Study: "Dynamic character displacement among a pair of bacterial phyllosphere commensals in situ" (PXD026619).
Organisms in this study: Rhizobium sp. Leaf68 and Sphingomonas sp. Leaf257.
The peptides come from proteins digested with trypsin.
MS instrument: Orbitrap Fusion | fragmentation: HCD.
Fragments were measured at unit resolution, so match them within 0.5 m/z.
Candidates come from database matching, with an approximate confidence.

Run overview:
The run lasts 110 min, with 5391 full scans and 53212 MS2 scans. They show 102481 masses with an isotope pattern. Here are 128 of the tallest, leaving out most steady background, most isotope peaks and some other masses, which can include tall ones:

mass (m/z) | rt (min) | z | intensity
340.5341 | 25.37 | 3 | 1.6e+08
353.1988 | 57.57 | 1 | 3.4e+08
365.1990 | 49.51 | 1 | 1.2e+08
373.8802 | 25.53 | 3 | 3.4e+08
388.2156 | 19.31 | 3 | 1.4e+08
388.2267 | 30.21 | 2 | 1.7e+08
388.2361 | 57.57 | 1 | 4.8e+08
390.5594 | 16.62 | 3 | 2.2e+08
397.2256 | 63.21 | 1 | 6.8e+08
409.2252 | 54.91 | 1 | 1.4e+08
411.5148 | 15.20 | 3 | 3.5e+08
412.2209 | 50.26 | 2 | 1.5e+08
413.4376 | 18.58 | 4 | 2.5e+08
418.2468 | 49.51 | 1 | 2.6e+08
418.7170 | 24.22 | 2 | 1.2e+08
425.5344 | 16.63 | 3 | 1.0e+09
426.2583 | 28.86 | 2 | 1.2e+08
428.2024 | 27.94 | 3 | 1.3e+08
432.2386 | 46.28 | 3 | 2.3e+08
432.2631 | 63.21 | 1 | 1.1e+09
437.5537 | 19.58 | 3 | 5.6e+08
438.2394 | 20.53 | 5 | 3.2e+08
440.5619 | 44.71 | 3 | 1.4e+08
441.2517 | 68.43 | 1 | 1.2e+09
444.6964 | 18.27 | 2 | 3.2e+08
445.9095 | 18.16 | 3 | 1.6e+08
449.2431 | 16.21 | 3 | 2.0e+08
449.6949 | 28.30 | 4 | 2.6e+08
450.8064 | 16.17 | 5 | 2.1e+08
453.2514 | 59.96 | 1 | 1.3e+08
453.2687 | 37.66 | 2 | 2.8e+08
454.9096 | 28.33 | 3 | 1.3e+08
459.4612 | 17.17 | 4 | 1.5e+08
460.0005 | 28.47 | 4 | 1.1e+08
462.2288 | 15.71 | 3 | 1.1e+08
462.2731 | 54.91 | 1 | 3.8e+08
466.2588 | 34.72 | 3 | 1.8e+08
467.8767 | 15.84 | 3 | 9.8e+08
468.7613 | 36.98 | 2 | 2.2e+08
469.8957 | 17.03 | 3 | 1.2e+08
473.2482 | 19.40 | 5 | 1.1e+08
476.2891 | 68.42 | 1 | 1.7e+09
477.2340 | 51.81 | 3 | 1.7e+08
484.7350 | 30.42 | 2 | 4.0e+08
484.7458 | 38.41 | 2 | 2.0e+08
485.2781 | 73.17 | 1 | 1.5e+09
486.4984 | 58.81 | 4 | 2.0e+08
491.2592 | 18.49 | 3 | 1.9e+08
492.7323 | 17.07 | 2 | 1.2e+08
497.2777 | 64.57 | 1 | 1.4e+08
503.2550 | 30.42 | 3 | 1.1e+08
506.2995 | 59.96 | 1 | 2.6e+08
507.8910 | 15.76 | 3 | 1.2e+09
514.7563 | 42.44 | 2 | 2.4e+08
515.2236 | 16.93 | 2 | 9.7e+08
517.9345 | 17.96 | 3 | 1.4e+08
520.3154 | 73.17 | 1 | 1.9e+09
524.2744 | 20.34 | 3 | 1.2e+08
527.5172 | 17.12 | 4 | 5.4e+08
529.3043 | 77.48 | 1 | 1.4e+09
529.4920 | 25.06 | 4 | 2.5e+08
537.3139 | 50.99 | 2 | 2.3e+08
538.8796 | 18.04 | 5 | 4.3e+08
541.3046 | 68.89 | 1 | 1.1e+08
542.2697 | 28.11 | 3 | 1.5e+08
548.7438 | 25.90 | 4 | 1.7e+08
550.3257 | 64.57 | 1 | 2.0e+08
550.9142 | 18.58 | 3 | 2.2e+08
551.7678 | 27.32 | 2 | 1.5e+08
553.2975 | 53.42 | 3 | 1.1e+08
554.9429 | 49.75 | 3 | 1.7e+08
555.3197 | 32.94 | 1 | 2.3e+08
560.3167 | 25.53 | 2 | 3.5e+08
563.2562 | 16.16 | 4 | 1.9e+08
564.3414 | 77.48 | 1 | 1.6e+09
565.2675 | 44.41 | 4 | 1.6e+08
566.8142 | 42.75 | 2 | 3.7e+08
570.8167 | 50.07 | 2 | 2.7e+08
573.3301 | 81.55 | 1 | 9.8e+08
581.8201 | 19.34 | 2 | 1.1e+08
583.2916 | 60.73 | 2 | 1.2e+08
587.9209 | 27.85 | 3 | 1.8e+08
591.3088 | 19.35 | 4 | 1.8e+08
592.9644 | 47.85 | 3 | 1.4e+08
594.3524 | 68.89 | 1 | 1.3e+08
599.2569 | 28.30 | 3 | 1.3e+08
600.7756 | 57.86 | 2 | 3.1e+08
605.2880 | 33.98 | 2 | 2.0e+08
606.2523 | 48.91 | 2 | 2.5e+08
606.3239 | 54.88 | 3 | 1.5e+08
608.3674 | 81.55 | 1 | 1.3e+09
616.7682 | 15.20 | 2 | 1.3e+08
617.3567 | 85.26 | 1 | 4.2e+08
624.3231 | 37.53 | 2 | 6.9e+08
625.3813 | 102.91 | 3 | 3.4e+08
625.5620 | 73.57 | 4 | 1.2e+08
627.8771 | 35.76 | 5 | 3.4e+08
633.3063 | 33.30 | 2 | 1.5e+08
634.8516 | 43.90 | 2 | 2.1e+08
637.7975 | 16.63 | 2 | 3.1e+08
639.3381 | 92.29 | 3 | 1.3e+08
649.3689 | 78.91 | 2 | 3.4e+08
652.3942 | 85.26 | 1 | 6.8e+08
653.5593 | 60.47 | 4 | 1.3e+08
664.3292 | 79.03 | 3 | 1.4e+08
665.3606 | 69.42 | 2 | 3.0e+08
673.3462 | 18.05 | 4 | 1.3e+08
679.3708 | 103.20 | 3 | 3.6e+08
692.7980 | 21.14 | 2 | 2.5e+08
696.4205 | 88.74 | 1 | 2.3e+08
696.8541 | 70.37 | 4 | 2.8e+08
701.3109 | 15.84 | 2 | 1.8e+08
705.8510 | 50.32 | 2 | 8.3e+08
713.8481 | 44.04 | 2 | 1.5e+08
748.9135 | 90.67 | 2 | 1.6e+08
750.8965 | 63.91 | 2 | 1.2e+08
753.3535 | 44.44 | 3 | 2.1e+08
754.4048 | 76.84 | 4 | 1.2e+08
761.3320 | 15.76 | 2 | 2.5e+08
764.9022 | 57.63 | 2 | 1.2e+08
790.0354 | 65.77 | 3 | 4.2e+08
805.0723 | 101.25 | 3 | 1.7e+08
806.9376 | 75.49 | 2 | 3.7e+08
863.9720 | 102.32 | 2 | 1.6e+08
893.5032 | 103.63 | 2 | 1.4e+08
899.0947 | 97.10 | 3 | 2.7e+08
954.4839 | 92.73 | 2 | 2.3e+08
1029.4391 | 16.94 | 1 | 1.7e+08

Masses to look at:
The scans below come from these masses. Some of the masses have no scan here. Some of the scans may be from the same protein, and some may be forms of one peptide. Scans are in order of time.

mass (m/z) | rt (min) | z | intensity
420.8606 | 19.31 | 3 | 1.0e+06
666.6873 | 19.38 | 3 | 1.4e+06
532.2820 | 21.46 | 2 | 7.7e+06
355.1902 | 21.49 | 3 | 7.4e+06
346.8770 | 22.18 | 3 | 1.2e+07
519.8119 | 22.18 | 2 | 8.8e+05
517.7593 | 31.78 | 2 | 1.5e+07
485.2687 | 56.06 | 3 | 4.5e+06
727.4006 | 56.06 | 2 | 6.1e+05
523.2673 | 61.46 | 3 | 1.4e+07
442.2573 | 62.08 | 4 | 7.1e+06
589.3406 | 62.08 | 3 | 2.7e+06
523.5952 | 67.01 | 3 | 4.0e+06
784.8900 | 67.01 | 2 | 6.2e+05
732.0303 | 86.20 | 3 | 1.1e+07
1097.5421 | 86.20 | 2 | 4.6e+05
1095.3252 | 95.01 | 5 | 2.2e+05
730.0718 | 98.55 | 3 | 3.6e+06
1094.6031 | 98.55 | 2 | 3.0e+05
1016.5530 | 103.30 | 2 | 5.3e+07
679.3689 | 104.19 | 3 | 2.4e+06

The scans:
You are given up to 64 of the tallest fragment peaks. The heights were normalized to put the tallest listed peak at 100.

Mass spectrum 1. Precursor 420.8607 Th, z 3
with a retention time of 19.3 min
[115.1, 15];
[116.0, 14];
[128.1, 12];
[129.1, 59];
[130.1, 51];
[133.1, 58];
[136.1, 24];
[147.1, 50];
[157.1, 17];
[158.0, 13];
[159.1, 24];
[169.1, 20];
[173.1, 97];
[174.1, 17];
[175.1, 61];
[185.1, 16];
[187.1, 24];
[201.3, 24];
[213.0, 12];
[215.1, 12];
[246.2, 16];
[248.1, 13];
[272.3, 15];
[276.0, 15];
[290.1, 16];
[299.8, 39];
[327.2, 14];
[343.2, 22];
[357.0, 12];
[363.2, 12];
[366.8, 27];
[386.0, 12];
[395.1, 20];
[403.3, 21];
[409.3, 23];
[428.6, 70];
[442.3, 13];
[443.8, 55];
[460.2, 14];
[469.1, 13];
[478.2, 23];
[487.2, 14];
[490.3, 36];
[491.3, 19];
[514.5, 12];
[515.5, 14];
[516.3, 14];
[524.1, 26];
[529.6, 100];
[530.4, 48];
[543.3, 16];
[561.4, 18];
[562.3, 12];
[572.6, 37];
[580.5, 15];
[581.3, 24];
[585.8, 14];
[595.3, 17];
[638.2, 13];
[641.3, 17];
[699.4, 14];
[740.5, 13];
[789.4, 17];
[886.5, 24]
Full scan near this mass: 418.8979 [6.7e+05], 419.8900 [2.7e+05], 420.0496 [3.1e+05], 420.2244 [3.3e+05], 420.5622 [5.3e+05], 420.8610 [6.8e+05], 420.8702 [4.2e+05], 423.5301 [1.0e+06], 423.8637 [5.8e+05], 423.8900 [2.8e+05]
Matches: unidentified

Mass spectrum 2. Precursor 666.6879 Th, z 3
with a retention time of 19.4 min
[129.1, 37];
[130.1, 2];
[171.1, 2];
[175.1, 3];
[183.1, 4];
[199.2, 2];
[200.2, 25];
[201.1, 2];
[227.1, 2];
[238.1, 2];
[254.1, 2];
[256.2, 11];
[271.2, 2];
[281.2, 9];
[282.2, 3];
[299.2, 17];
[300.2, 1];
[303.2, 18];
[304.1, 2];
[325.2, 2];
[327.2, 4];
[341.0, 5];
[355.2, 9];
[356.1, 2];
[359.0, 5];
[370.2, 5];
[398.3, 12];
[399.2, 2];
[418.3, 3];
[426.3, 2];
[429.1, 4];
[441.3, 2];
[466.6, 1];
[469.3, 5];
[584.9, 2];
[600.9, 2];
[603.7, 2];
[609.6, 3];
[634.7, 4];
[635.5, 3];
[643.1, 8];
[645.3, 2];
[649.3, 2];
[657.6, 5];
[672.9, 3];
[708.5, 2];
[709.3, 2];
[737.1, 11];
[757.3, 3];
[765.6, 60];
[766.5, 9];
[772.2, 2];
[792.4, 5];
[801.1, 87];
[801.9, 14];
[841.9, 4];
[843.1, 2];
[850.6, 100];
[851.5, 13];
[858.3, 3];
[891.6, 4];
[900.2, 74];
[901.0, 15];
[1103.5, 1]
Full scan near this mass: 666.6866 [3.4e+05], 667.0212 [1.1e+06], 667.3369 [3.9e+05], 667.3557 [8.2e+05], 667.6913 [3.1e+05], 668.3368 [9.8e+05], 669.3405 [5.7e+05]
Matches:
* AKVVAGGANNQLATREDGAR, 99%
Peak annotations:
- y1, 175.1
- y3, 303.2
- y4, 418.3
- y12(2+), 672.9
- y13(2+), 708.5
- y14(2+), 737.1
- y15(2+), 765.6
- y16(2+), 801.1
- y17(2+), 850.6
- y18(2+), 900.2
- y19(3+), 643.1
- b2, 200.2
- b3, 299.2
- b4, 398.3
- b5, 469.3
- b2-17, 183.1
- b3-18, 281.2
- a3, 271.2
- b4 13C, 399.2

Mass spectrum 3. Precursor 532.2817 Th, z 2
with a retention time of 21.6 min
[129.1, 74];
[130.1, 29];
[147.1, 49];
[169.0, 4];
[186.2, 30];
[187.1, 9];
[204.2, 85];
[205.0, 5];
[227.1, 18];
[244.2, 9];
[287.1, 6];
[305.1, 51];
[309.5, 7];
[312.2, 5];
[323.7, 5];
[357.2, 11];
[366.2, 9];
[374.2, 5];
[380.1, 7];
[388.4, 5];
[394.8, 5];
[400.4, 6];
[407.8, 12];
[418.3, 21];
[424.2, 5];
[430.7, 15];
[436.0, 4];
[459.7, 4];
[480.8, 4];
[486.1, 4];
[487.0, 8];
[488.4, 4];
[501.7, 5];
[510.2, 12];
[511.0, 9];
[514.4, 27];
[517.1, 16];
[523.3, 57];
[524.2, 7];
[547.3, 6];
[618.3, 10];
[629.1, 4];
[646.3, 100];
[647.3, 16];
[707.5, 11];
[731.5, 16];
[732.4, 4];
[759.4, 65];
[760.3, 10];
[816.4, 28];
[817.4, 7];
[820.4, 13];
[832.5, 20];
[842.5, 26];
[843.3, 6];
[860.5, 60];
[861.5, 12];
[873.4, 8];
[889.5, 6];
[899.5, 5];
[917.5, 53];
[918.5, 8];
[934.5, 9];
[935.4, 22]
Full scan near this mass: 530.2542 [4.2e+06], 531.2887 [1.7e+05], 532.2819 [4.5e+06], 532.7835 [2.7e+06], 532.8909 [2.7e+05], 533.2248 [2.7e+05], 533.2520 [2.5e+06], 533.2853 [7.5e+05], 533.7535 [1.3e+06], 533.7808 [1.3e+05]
Matches:
* SRIC(+57.02)ELTGK, 99%
Peak annotations:
- y1, 147.1
- y2, 204.2
- y3, 305.1
- y4, 418.3
- y5, 547.3
- y6, 707.5
- y7, 820.4
- b2, 244.2
- b3, 357.2
- b4, 517.1
- b5, 646.3
- b6, 759.4
- b7, 860.5
- b7(2+), 430.7
- b8, 917.5
- y1-18, 129.1
- y2-18, 186.2
- y3-18, 287.1
- y4-18, 400.4
- b2-17, 227.1
- b7-18, 842.5
- b8-18, 899.5
- a5, 618.3
- a7, 832.5
- a8, 889.5
- precursor-18(2+), 523.3
- b5 13C, 647.3
- b6 13C, 760.3
- b7 13C, 861.5
- b8 13C, 918.5

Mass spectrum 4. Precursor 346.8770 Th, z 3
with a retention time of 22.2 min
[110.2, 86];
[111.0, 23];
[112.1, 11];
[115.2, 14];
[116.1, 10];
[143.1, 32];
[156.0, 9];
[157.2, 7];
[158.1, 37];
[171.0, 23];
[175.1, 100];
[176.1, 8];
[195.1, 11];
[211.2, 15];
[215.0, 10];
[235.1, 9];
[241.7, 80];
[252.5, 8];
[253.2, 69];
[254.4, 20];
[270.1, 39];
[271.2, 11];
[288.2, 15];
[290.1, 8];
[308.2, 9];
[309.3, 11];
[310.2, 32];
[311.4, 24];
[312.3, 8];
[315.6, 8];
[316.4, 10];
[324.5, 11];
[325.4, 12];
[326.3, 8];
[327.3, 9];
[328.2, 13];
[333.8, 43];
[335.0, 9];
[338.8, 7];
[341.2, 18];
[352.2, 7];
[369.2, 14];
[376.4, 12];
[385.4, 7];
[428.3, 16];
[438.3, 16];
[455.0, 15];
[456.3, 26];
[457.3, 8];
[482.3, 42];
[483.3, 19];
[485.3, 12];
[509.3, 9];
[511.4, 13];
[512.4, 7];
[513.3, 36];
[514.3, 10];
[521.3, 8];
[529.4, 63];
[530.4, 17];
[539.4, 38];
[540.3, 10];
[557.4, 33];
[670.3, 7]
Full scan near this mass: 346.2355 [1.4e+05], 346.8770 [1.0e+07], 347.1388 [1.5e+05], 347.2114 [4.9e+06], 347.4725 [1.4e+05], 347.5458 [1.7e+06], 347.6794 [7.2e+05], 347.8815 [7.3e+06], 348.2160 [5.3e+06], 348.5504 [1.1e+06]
Matches:
* LRVSTHGLR, 99%
Peak annotations:
- y1, 175.1
- y2, 288.2
- y4, 482.3
- y4(2+), 241.7
- y6, 670.3
- y7(2+), 385.4
- b3, 369.2
- b4, 456.3
- b5, 557.4
- y3-17, 328.2
- b2-17, 253.2
- b3-17, 352.2
- b6-18(2+), 338.8
- b7(2+) or y7-18(2+), 376.4
- imm H, 110.2
- b4 13C, 457.3

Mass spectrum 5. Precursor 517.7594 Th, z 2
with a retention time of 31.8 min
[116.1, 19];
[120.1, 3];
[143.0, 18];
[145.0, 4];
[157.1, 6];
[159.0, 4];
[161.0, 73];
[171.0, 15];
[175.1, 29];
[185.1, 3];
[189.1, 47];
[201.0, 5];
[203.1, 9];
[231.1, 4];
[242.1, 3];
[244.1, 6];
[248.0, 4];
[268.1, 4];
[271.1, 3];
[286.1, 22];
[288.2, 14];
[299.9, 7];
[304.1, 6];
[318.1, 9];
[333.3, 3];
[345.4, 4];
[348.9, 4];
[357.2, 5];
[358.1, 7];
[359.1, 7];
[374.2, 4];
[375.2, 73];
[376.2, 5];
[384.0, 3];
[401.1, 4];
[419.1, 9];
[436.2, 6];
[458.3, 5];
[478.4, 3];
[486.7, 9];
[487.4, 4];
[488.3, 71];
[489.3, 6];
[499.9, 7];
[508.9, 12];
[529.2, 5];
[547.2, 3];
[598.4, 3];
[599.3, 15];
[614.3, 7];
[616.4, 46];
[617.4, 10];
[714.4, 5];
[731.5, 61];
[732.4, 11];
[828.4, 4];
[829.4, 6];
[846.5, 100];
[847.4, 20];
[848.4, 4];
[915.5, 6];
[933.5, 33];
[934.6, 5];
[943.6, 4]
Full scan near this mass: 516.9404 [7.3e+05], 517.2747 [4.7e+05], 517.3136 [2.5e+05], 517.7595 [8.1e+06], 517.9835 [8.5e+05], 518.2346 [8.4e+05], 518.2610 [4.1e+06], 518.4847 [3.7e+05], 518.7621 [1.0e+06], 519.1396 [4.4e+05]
Matches:
* TSDDQLSLR, 99%
Peak annotations:
- y1, 175.1
- y2, 288.2
- y3, 375.2
- y4, 488.3
- y5, 616.4
- y6, 731.5
- y7, 846.5
- y8, 933.5
- b2, 189.1
- b3, 304.1
- b4, 419.1
- b5, 547.2
- y1-18, 157.1
- y5-18, 598.4
- y5-17, 599.3
- y6-17, 714.4
- y7-18, 828.4
- y7-17, 829.4
- y8-18, 915.5
- b2-18, 171.0
- b3-18, 286.1
- b4-18, 401.1
- b5-18, 529.2
- a2, 161.0
- precursor-18(2+), 508.9
- y3 13C, 376.2
- y4 13C, 489.3
- y5 13C, 617.4
- y6 13C, 732.4
- y7 13C, 847.4
- y8 13C, 934.6

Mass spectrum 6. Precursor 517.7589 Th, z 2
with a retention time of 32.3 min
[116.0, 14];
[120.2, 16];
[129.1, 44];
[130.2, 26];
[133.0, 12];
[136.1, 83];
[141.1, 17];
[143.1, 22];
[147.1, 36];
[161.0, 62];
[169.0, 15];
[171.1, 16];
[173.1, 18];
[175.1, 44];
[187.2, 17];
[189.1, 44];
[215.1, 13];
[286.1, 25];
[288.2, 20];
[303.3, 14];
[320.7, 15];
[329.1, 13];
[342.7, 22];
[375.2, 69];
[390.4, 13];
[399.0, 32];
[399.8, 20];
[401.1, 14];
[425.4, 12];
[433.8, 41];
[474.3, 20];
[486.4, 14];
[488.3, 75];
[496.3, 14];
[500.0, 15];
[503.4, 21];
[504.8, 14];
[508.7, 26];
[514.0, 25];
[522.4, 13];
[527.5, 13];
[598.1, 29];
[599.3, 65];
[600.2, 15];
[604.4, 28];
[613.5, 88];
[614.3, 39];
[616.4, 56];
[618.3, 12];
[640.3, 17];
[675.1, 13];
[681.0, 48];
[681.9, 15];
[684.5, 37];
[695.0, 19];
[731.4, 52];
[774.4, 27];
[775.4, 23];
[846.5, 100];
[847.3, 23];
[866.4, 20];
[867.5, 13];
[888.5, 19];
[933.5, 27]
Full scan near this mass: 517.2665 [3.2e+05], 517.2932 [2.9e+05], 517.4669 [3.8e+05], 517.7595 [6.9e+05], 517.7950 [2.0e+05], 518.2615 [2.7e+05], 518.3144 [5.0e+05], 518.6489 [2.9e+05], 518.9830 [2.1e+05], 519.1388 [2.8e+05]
The same precursor as scan 5 and at about the same time. Shared peaks include scan 5's y1, y2, y3, y4, y5, y6, y7 and y8.
Matches:
* TSDDQLSLR, 99%
Peak annotations:
- y1, 175.1
- y2, 288.2
- y3, 375.2
- y4, 488.3
- y5, 616.4
- y6, 731.4
- y7, 846.5
- y8, 933.5
- b2, 189.1
- b2-18, 171.1
- b3-18, 286.1
- b4-18, 401.1
- a2, 161.0
- precursor-18(2+), 508.7
- y7 13C, 847.3

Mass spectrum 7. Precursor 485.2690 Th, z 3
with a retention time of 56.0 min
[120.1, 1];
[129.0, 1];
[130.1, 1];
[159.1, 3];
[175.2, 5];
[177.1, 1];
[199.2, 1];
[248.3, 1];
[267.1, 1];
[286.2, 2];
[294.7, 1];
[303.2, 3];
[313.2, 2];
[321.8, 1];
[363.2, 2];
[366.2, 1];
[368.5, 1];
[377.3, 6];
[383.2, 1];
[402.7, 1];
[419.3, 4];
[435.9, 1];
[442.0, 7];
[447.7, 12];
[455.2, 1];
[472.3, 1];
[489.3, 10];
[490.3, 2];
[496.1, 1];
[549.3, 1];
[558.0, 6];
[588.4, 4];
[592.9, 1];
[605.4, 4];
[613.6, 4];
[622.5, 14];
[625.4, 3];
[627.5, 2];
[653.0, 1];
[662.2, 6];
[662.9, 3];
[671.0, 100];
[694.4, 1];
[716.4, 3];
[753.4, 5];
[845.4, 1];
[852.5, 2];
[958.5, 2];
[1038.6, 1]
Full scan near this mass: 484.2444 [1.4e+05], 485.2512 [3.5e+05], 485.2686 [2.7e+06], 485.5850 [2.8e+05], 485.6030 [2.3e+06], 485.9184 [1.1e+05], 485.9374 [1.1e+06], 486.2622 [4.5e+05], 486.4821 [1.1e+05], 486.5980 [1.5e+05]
Matches:
* IPERLEQVWQR, 99%
Peak annotations:
- y1, 175.2
- y2, 303.2
- y3, 489.3
- y4, 588.4
- y5, 716.4
- y6, 845.4
- y7, 958.5
- y8(2+), 558.0
- y9(2+), 622.5
- y10(2+), 671.0
- y10(3+), 447.7
- y9-18(2+), 613.6
- imm W, 159.1
- y3 13C, 490.3

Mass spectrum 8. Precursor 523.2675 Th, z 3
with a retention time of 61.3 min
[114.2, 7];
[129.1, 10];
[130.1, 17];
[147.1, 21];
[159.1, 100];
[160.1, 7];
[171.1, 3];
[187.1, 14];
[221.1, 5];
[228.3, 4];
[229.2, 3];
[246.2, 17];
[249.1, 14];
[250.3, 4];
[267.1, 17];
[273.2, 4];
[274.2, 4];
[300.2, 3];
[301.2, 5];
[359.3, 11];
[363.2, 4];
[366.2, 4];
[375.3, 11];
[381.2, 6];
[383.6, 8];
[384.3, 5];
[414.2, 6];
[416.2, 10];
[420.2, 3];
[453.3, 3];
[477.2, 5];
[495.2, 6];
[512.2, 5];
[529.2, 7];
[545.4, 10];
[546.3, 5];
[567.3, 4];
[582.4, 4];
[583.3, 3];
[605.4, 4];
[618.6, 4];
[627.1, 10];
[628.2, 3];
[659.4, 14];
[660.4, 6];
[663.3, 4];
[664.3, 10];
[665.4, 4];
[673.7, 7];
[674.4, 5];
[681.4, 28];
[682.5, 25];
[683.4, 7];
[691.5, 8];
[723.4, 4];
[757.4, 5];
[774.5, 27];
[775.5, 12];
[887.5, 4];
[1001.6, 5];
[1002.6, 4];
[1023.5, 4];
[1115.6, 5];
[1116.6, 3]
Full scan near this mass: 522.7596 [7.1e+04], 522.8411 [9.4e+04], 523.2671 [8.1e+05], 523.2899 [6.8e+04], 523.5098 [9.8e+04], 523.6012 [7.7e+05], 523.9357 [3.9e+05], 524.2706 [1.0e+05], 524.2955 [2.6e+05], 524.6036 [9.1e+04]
Matches:
* SVEHNGGLDNWLVK, 99%
Peak annotations:
- y1, 147.1
- y2, 246.2
- y3, 359.3
- y4, 545.4
- y4(2+), 273.2
- y5, 659.4
- y6, 774.5
- y7, 887.5
- y9, 1001.6
- y10, 1115.6
- y11(2+), 627.1
- y12(2+), 691.5
- b2, 187.1
- b4, 453.3
- b5, 567.3
- b7, 681.4
- b10, 1023.5
- b10(2+), 512.2
- b11(2+), 605.4
- y1-18, 129.1
- y1-17, 130.1
- y2-18, 228.3
- y6-17, 757.4
- b7-18, 663.3
- imm W, 159.1
- y5 13C, 660.4
- y6 13C, 775.5
- y9 13C, 1002.6
- y10 13C, 1116.6

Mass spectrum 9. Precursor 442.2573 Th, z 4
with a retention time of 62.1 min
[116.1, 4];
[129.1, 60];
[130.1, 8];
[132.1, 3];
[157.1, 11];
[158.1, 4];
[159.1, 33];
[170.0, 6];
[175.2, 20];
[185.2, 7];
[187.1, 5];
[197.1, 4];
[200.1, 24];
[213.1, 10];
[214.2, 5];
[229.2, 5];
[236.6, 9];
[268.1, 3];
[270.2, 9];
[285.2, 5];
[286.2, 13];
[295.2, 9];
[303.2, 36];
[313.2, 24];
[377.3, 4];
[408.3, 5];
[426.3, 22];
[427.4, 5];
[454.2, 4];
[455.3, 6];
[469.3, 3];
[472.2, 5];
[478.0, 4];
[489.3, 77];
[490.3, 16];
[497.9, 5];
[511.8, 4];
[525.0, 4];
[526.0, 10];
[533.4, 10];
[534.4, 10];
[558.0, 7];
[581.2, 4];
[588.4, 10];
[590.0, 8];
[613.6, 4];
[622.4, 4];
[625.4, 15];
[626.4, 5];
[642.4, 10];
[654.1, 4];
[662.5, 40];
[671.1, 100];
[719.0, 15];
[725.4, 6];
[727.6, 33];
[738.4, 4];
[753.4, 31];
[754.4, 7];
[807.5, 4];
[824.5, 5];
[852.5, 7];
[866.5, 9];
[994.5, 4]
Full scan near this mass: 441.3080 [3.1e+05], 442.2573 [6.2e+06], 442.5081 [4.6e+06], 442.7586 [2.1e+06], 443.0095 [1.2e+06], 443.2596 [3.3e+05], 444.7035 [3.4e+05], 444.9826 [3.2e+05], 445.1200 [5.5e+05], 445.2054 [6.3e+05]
Relative to scan 7, the neutral mass is about 312.21 Da heavier. Shared peaks include that scan's y1, y2, y3, y4, y8(2+), y9(2+) and y10(2+).
Matches:
* IAKIPERLEQVWQR, 99%
Peak annotations:
- y1, 175.2
- y2, 303.2
- y3, 489.3
- y4, 588.4
- y8(2+), 558.0
- y9(2+), 622.4
- y10(2+), 671.1
- y11(2+), 727.6
- b2, 185.2
- b3, 313.2
- b4, 426.3
- b7(3+), 270.2
- b9(2+), 526.0
- b10(2+), 590.0
- y2-17, 286.2
- y3-17, 472.2
- b3-18, 295.2
- b4-18, 408.3
- imm W, 159.1
- b4 13C, 427.4
- y3 13C, 490.3

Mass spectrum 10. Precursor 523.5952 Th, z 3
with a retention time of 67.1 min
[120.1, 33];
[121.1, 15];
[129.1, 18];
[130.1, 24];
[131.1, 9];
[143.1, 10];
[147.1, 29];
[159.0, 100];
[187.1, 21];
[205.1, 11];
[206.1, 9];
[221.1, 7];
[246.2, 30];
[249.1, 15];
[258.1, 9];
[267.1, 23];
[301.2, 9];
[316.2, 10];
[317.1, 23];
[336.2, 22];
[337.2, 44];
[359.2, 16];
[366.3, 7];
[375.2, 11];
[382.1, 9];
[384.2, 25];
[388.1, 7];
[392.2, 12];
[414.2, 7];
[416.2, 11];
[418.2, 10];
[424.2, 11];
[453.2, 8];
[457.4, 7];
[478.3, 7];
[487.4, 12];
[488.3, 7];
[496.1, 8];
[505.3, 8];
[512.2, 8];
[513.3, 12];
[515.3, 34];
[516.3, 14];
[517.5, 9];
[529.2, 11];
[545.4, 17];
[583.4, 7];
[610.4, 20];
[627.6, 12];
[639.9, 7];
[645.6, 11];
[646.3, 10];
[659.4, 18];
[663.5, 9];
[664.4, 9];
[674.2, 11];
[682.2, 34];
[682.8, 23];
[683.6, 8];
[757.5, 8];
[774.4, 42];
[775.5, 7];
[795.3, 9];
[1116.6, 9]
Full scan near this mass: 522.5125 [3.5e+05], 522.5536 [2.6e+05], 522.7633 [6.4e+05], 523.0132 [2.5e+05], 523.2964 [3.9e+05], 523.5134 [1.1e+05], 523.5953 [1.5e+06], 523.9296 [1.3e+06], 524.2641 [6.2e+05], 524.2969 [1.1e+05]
Relative to scan 8, the neutral mass is about 0.98 Da heavier. The peaks in common include scan 8's b2, b4, y1, y2, y3, y4, y5 and y6.
Matches:
* SVEHN(+0.98)GGLDNWLVK, 95%
Peak annotations:
- y1, 147.1
- y2, 246.2
- y3, 359.2
- y4, 545.4
- y5, 659.4
- y6, 774.4
- y10, 1116.6
- y11(2+), 627.6
- b2, 187.1
- b3, 316.2
- b4, 453.2
- b7, 682.2
- b8, 795.3
- y1-18, 129.1
- y1-17, 130.1
- y6-17, 757.5
- y12-18(2+), 682.8
- imm W, 159.0
- y6 13C, 775.5

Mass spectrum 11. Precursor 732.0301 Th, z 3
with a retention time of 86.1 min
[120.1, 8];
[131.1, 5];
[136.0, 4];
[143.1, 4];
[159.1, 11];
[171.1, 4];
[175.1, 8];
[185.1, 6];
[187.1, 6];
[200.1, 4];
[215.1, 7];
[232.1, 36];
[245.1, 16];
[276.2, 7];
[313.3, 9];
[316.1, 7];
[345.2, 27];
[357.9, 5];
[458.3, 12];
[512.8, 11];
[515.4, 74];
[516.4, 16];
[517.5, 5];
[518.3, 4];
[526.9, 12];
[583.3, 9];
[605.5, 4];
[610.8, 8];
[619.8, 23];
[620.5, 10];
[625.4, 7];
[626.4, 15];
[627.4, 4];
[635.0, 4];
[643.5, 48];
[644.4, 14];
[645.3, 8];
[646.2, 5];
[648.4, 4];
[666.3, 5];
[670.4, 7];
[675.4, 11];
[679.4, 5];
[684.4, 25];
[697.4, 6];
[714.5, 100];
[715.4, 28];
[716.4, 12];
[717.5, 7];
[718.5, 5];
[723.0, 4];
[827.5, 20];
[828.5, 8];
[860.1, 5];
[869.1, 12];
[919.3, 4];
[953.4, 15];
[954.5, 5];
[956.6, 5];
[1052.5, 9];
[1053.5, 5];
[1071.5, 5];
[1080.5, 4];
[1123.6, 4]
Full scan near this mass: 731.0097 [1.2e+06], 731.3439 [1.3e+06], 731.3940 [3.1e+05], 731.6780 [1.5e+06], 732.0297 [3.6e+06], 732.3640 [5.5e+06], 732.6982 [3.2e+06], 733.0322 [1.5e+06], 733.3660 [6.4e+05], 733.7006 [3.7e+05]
Matches:
* SAETGHPASDVADEIAQGLIGR, 99%
Peak annotations:
- y1, 175.1
- y2, 232.1
- y3, 345.2
- y4, 458.3
- y5, 515.4
- y6, 643.5
- y7, 714.5
- y7(2+), 357.9
- y8, 827.5
- y9, 956.6
- y10, 1071.5
- b2, 159.1
- b6, 583.3
- b10, 953.4
- b11, 1052.5
- b11(2+), 526.9
- b12, 1123.6
- b13(2+), 619.8
- b14(2+), 684.4
- b18(2+), 869.1
- y2-17, 215.1
- y6-18, 625.4
- y6-17, 626.4
- b13-18(2+), 610.8
- b14-18(2+), 675.4
- a2, 131.1
- y5 13C, 516.4
- y6-17 13C, 627.4
- y6 13C, 644.4
- y7 13C, 715.4
- y8 13C, 828.5
- b10 13C, 954.5

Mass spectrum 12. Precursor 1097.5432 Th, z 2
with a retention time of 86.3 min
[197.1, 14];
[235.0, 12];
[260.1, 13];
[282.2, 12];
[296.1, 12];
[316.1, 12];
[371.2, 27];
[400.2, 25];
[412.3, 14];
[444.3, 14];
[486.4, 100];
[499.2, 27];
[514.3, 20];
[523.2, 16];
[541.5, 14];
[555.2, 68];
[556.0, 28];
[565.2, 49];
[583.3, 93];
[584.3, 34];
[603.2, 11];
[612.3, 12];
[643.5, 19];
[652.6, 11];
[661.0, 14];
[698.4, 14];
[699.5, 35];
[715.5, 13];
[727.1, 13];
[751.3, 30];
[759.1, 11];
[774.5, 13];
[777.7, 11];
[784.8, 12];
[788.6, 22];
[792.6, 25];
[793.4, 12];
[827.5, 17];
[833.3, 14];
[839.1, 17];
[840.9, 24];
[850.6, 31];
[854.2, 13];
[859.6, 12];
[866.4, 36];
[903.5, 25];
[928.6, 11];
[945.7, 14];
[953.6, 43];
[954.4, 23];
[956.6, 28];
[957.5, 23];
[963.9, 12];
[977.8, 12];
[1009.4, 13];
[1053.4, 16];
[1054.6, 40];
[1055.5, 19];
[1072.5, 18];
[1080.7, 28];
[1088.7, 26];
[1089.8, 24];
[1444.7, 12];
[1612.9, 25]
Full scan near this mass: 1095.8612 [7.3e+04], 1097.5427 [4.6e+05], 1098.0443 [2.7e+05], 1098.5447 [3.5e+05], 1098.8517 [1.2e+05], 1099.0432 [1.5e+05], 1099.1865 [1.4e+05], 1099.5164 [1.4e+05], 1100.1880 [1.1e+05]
Same neutral mass as scan 11, in a different charge state and at about the same time. Shared peaks include that scan's b6, b10, y6, y8 and y9.
Matches:
* SAETGHPASDVADEIAQGLIGR, 90%
Peak annotations:
- y6, 643.5
- y8, 827.5
- y9, 956.6
- y18(2+), 903.5
- b6, 583.3
- b8, 751.3
- b10, 953.6
- b4-18, 371.2
- b6-18, 565.2
- a3, 260.1
- a6, 555.2
- precursor-18(2+), 1088.7
- b6 13C, 584.3
- b10 13C, 954.4

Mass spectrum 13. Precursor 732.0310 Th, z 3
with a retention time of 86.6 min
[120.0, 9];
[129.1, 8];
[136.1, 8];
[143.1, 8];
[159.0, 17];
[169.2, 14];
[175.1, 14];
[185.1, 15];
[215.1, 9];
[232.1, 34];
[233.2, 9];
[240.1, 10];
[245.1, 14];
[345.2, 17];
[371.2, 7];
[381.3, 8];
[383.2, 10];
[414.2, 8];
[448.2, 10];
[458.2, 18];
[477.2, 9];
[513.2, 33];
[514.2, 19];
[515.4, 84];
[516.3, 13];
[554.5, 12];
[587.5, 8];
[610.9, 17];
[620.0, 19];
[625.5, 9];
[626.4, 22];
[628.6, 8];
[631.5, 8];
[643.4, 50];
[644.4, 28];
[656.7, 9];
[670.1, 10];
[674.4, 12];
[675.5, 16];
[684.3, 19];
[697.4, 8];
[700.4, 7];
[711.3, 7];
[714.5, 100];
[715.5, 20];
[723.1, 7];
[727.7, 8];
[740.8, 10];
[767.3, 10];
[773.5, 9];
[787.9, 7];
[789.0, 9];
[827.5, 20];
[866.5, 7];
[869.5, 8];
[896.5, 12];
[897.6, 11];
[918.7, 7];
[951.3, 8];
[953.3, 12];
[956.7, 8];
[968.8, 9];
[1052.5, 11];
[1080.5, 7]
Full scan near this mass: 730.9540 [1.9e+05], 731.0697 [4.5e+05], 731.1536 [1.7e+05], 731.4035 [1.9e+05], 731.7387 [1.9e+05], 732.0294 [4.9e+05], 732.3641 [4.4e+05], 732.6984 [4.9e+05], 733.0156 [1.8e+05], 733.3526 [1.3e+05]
Same neutral mass as scan 12, in a different charge state and at about the same time. Shared peaks include scan 12's b10, y6, y8 and y9.
Matches:
* SAETGHPASDVADEIAQGLIGR, 99%
Peak annotations:
- y1, 175.1
- y2, 232.1
- y3, 345.2
- y4, 458.2
- y5, 515.4
- y6, 643.4
- y7, 714.5
- y8, 827.5
- y8(2+), 414.2
- y9, 956.7
- b2, 159.0
- b10, 953.3
- b10(2+), 477.2
- b11, 1052.5
- b13(2+), 620.0
- b14(2+), 684.3
- b15(2+), 740.8
- y2-17, 215.1
- y7-17, 697.4
- b4-18, 371.2
- b13-18(2+), 610.9
- y5 13C, 516.3
- y7 13C, 715.5

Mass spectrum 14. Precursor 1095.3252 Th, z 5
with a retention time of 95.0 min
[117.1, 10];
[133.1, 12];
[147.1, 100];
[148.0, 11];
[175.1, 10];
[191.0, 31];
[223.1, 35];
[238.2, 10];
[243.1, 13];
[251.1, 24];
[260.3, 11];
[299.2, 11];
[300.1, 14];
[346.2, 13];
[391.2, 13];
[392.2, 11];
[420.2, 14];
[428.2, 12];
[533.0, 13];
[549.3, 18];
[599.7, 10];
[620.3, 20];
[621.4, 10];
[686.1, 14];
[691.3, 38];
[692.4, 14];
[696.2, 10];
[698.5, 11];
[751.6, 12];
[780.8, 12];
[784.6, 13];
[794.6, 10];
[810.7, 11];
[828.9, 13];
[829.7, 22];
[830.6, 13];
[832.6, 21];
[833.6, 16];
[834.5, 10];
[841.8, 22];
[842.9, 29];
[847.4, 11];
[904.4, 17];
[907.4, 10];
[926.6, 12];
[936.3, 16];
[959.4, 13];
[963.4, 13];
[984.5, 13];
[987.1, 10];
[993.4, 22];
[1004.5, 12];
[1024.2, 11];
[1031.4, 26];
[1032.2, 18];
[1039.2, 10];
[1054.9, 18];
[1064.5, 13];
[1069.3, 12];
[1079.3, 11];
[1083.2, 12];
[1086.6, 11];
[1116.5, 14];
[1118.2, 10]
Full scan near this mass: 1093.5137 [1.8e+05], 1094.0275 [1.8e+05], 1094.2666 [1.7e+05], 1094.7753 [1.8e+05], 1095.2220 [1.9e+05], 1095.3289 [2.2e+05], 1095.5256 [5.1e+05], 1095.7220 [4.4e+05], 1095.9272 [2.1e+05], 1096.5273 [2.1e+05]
Matches: no peptide assigned

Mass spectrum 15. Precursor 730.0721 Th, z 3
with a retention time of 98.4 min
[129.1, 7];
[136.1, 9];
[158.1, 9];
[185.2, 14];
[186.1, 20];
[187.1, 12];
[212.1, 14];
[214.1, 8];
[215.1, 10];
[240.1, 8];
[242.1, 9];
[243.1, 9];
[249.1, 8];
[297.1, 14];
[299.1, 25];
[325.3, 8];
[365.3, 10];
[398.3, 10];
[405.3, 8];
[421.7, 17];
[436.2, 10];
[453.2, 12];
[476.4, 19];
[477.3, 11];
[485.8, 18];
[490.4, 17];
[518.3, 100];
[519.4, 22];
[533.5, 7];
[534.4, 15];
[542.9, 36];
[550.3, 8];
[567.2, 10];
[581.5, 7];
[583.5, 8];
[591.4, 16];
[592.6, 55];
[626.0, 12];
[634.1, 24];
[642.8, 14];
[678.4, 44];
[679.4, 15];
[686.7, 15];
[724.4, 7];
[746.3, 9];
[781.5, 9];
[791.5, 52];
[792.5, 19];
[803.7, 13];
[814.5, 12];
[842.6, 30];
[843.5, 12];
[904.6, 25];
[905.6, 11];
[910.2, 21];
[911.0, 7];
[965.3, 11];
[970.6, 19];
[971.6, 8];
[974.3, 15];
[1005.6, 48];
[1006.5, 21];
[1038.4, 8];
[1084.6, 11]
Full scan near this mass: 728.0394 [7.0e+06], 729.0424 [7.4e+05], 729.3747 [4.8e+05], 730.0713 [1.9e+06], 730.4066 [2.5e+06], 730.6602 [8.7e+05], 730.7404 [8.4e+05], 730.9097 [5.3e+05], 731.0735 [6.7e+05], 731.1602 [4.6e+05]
Matches:
* RTFLPNLQNVTLISDSLEK, 99%
Peak annotations:
- y4, 476.4
- y5, 591.4
- y6, 678.4
- y7, 791.5
- y8, 904.6
- y9, 1005.6
- b3, 405.3
- b4, 518.3
- b6(2+), 365.3
- b7, 842.6
- b8, 970.6
- b8(2+), 485.8
- b9, 1084.6
- b9(2+), 542.9
- b10(2+), 592.6
- b11(2+), 642.8
- b2-18, 240.1
- b10-18(2+), 583.5
- b11-18(2+), 634.1
- a4, 490.4
- precursor-18(3+), 724.4
- b4 13C, 519.4
- y6 13C, 679.4
- y7 13C, 792.5
- b7 13C, 843.5
- y8 13C, 905.6
- b8 13C, 971.6
- y9 13C, 1006.5

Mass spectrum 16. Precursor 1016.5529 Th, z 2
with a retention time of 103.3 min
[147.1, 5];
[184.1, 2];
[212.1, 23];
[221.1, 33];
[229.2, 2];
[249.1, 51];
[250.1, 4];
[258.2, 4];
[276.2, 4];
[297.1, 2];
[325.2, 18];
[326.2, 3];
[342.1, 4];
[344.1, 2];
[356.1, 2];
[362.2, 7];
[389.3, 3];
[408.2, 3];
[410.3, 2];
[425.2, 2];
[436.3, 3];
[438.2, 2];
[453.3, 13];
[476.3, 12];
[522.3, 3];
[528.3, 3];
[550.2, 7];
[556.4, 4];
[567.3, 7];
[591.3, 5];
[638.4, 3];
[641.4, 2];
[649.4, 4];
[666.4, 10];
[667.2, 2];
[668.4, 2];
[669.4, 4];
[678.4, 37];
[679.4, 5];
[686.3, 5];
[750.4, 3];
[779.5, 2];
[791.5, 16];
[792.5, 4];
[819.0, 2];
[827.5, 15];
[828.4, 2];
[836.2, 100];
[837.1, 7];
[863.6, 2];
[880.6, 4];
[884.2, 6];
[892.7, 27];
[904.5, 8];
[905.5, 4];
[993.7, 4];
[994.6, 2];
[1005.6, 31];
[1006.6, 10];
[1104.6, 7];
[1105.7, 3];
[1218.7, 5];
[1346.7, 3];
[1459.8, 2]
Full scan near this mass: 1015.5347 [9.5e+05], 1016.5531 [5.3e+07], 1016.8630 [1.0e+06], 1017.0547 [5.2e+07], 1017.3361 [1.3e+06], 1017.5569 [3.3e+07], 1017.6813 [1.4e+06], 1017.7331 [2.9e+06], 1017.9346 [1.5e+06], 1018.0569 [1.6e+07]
Against scan 15, this peptide measures about 156.10 Da lighter. Recurring here: that scan's y4, y5, y6, y7, y8 and y9. Moved by the same mass: scan 15's b3 to 249.1 (b2 here), b4 to 362.2 (b3 here), b7 to 686.3 (b6 here).
Matches:
* TFLPNLQNVTLISDSLEK, 99%
Peak annotations:
- y1, 147.1
- y2, 276.2
- y3, 389.3
- y4, 476.3
- y5, 591.3
- y6, 678.4
- y7, 791.5
- y8, 904.5
- y9, 1005.6
- y10, 1104.6
- y11, 1218.7
- y12, 1346.7
- y13, 1459.8
- y15(2+), 836.2
- y16(2+), 892.7
- b2, 249.1
- b3, 362.2
- b6, 686.3
- y2-18, 258.2
- b5-17, 556.4
- b6-17, 669.4
- a2, 221.1
- y6 13C, 679.4
- y7 13C, 792.5
- y8 13C, 905.5
- y9 13C, 1006.6
- y10 13C, 1105.7

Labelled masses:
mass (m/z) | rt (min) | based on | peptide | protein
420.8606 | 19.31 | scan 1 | unknown | -
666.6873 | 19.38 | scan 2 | AKVVAGGANNQLATREDGAR | Amino acid dehydrogenase (A0ABU5LPS3)
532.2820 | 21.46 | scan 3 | SRIC(+57.02)ELTGK | rpmB
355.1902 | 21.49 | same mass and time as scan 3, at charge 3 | SRIC(+57.02)ELTGK | rpmB
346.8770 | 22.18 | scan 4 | LRVSTHGLR | rpmB
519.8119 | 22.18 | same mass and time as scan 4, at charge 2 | LRVSTHGLR | rpmB
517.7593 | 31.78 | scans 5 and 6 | TSDDQLSLR | rpmB
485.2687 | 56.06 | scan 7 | IPERLEQVWQR | Amino acid dehydrogenase (A0ABU5LPS3)
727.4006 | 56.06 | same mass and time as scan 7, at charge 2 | IPERLEQVWQR | Amino acid dehydrogenase (A0ABU5LPS3)
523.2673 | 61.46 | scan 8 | SVEHNGGLDNWLVK | rpmB
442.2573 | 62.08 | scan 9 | IAKIPERLEQVWQR | Amino acid dehydrogenase (A0ABU5LPS3)
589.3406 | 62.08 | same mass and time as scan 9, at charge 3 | IAKIPERLEQVWQR | Amino acid dehydrogenase (A0ABU5LPS3)
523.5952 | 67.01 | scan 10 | SVEHN(+0.98)GGLDNWLVK | rpmB
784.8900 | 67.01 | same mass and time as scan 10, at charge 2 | SVEHN(+0.98)GGLDNWLVK | rpmB
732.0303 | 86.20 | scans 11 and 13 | SAETGHPASDVADEIAQGLIGR | Amino acid dehydrogenase (A0ABU5LPS3)
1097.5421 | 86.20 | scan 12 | SAETGHPASDVADEIAQGLIGR | Amino acid dehydrogenase (A0ABU5LPS3)
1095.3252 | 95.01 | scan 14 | unknown | -
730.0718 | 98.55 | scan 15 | RTFLPNLQNVTLISDSLEK | rpmB
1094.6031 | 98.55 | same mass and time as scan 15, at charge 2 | RTFLPNLQNVTLISDSLEK | rpmB
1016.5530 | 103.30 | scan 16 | TFLPNLQNVTLISDSLEK | rpmB
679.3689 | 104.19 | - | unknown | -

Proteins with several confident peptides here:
- Scans 2, 7, 9, 11, 12 and 13: 4 peptides of Amino acid dehydrogenase (N4G62_07785, A0ABU5LPS3, Sphingomonas sanguinis). These scans cover residues 255-274 and 313-348 of its 348 residues.
- Scans 3, 4, 5, 6, 8, 10, 15 and 16: 6 peptides of Large ribosomal subunit protein bL28 (rpmB, A0ABU5LUM2, Sphingomonas sanguinis). These scans cover residues 2-10, 27-45 and 49-80 of its 102 residues.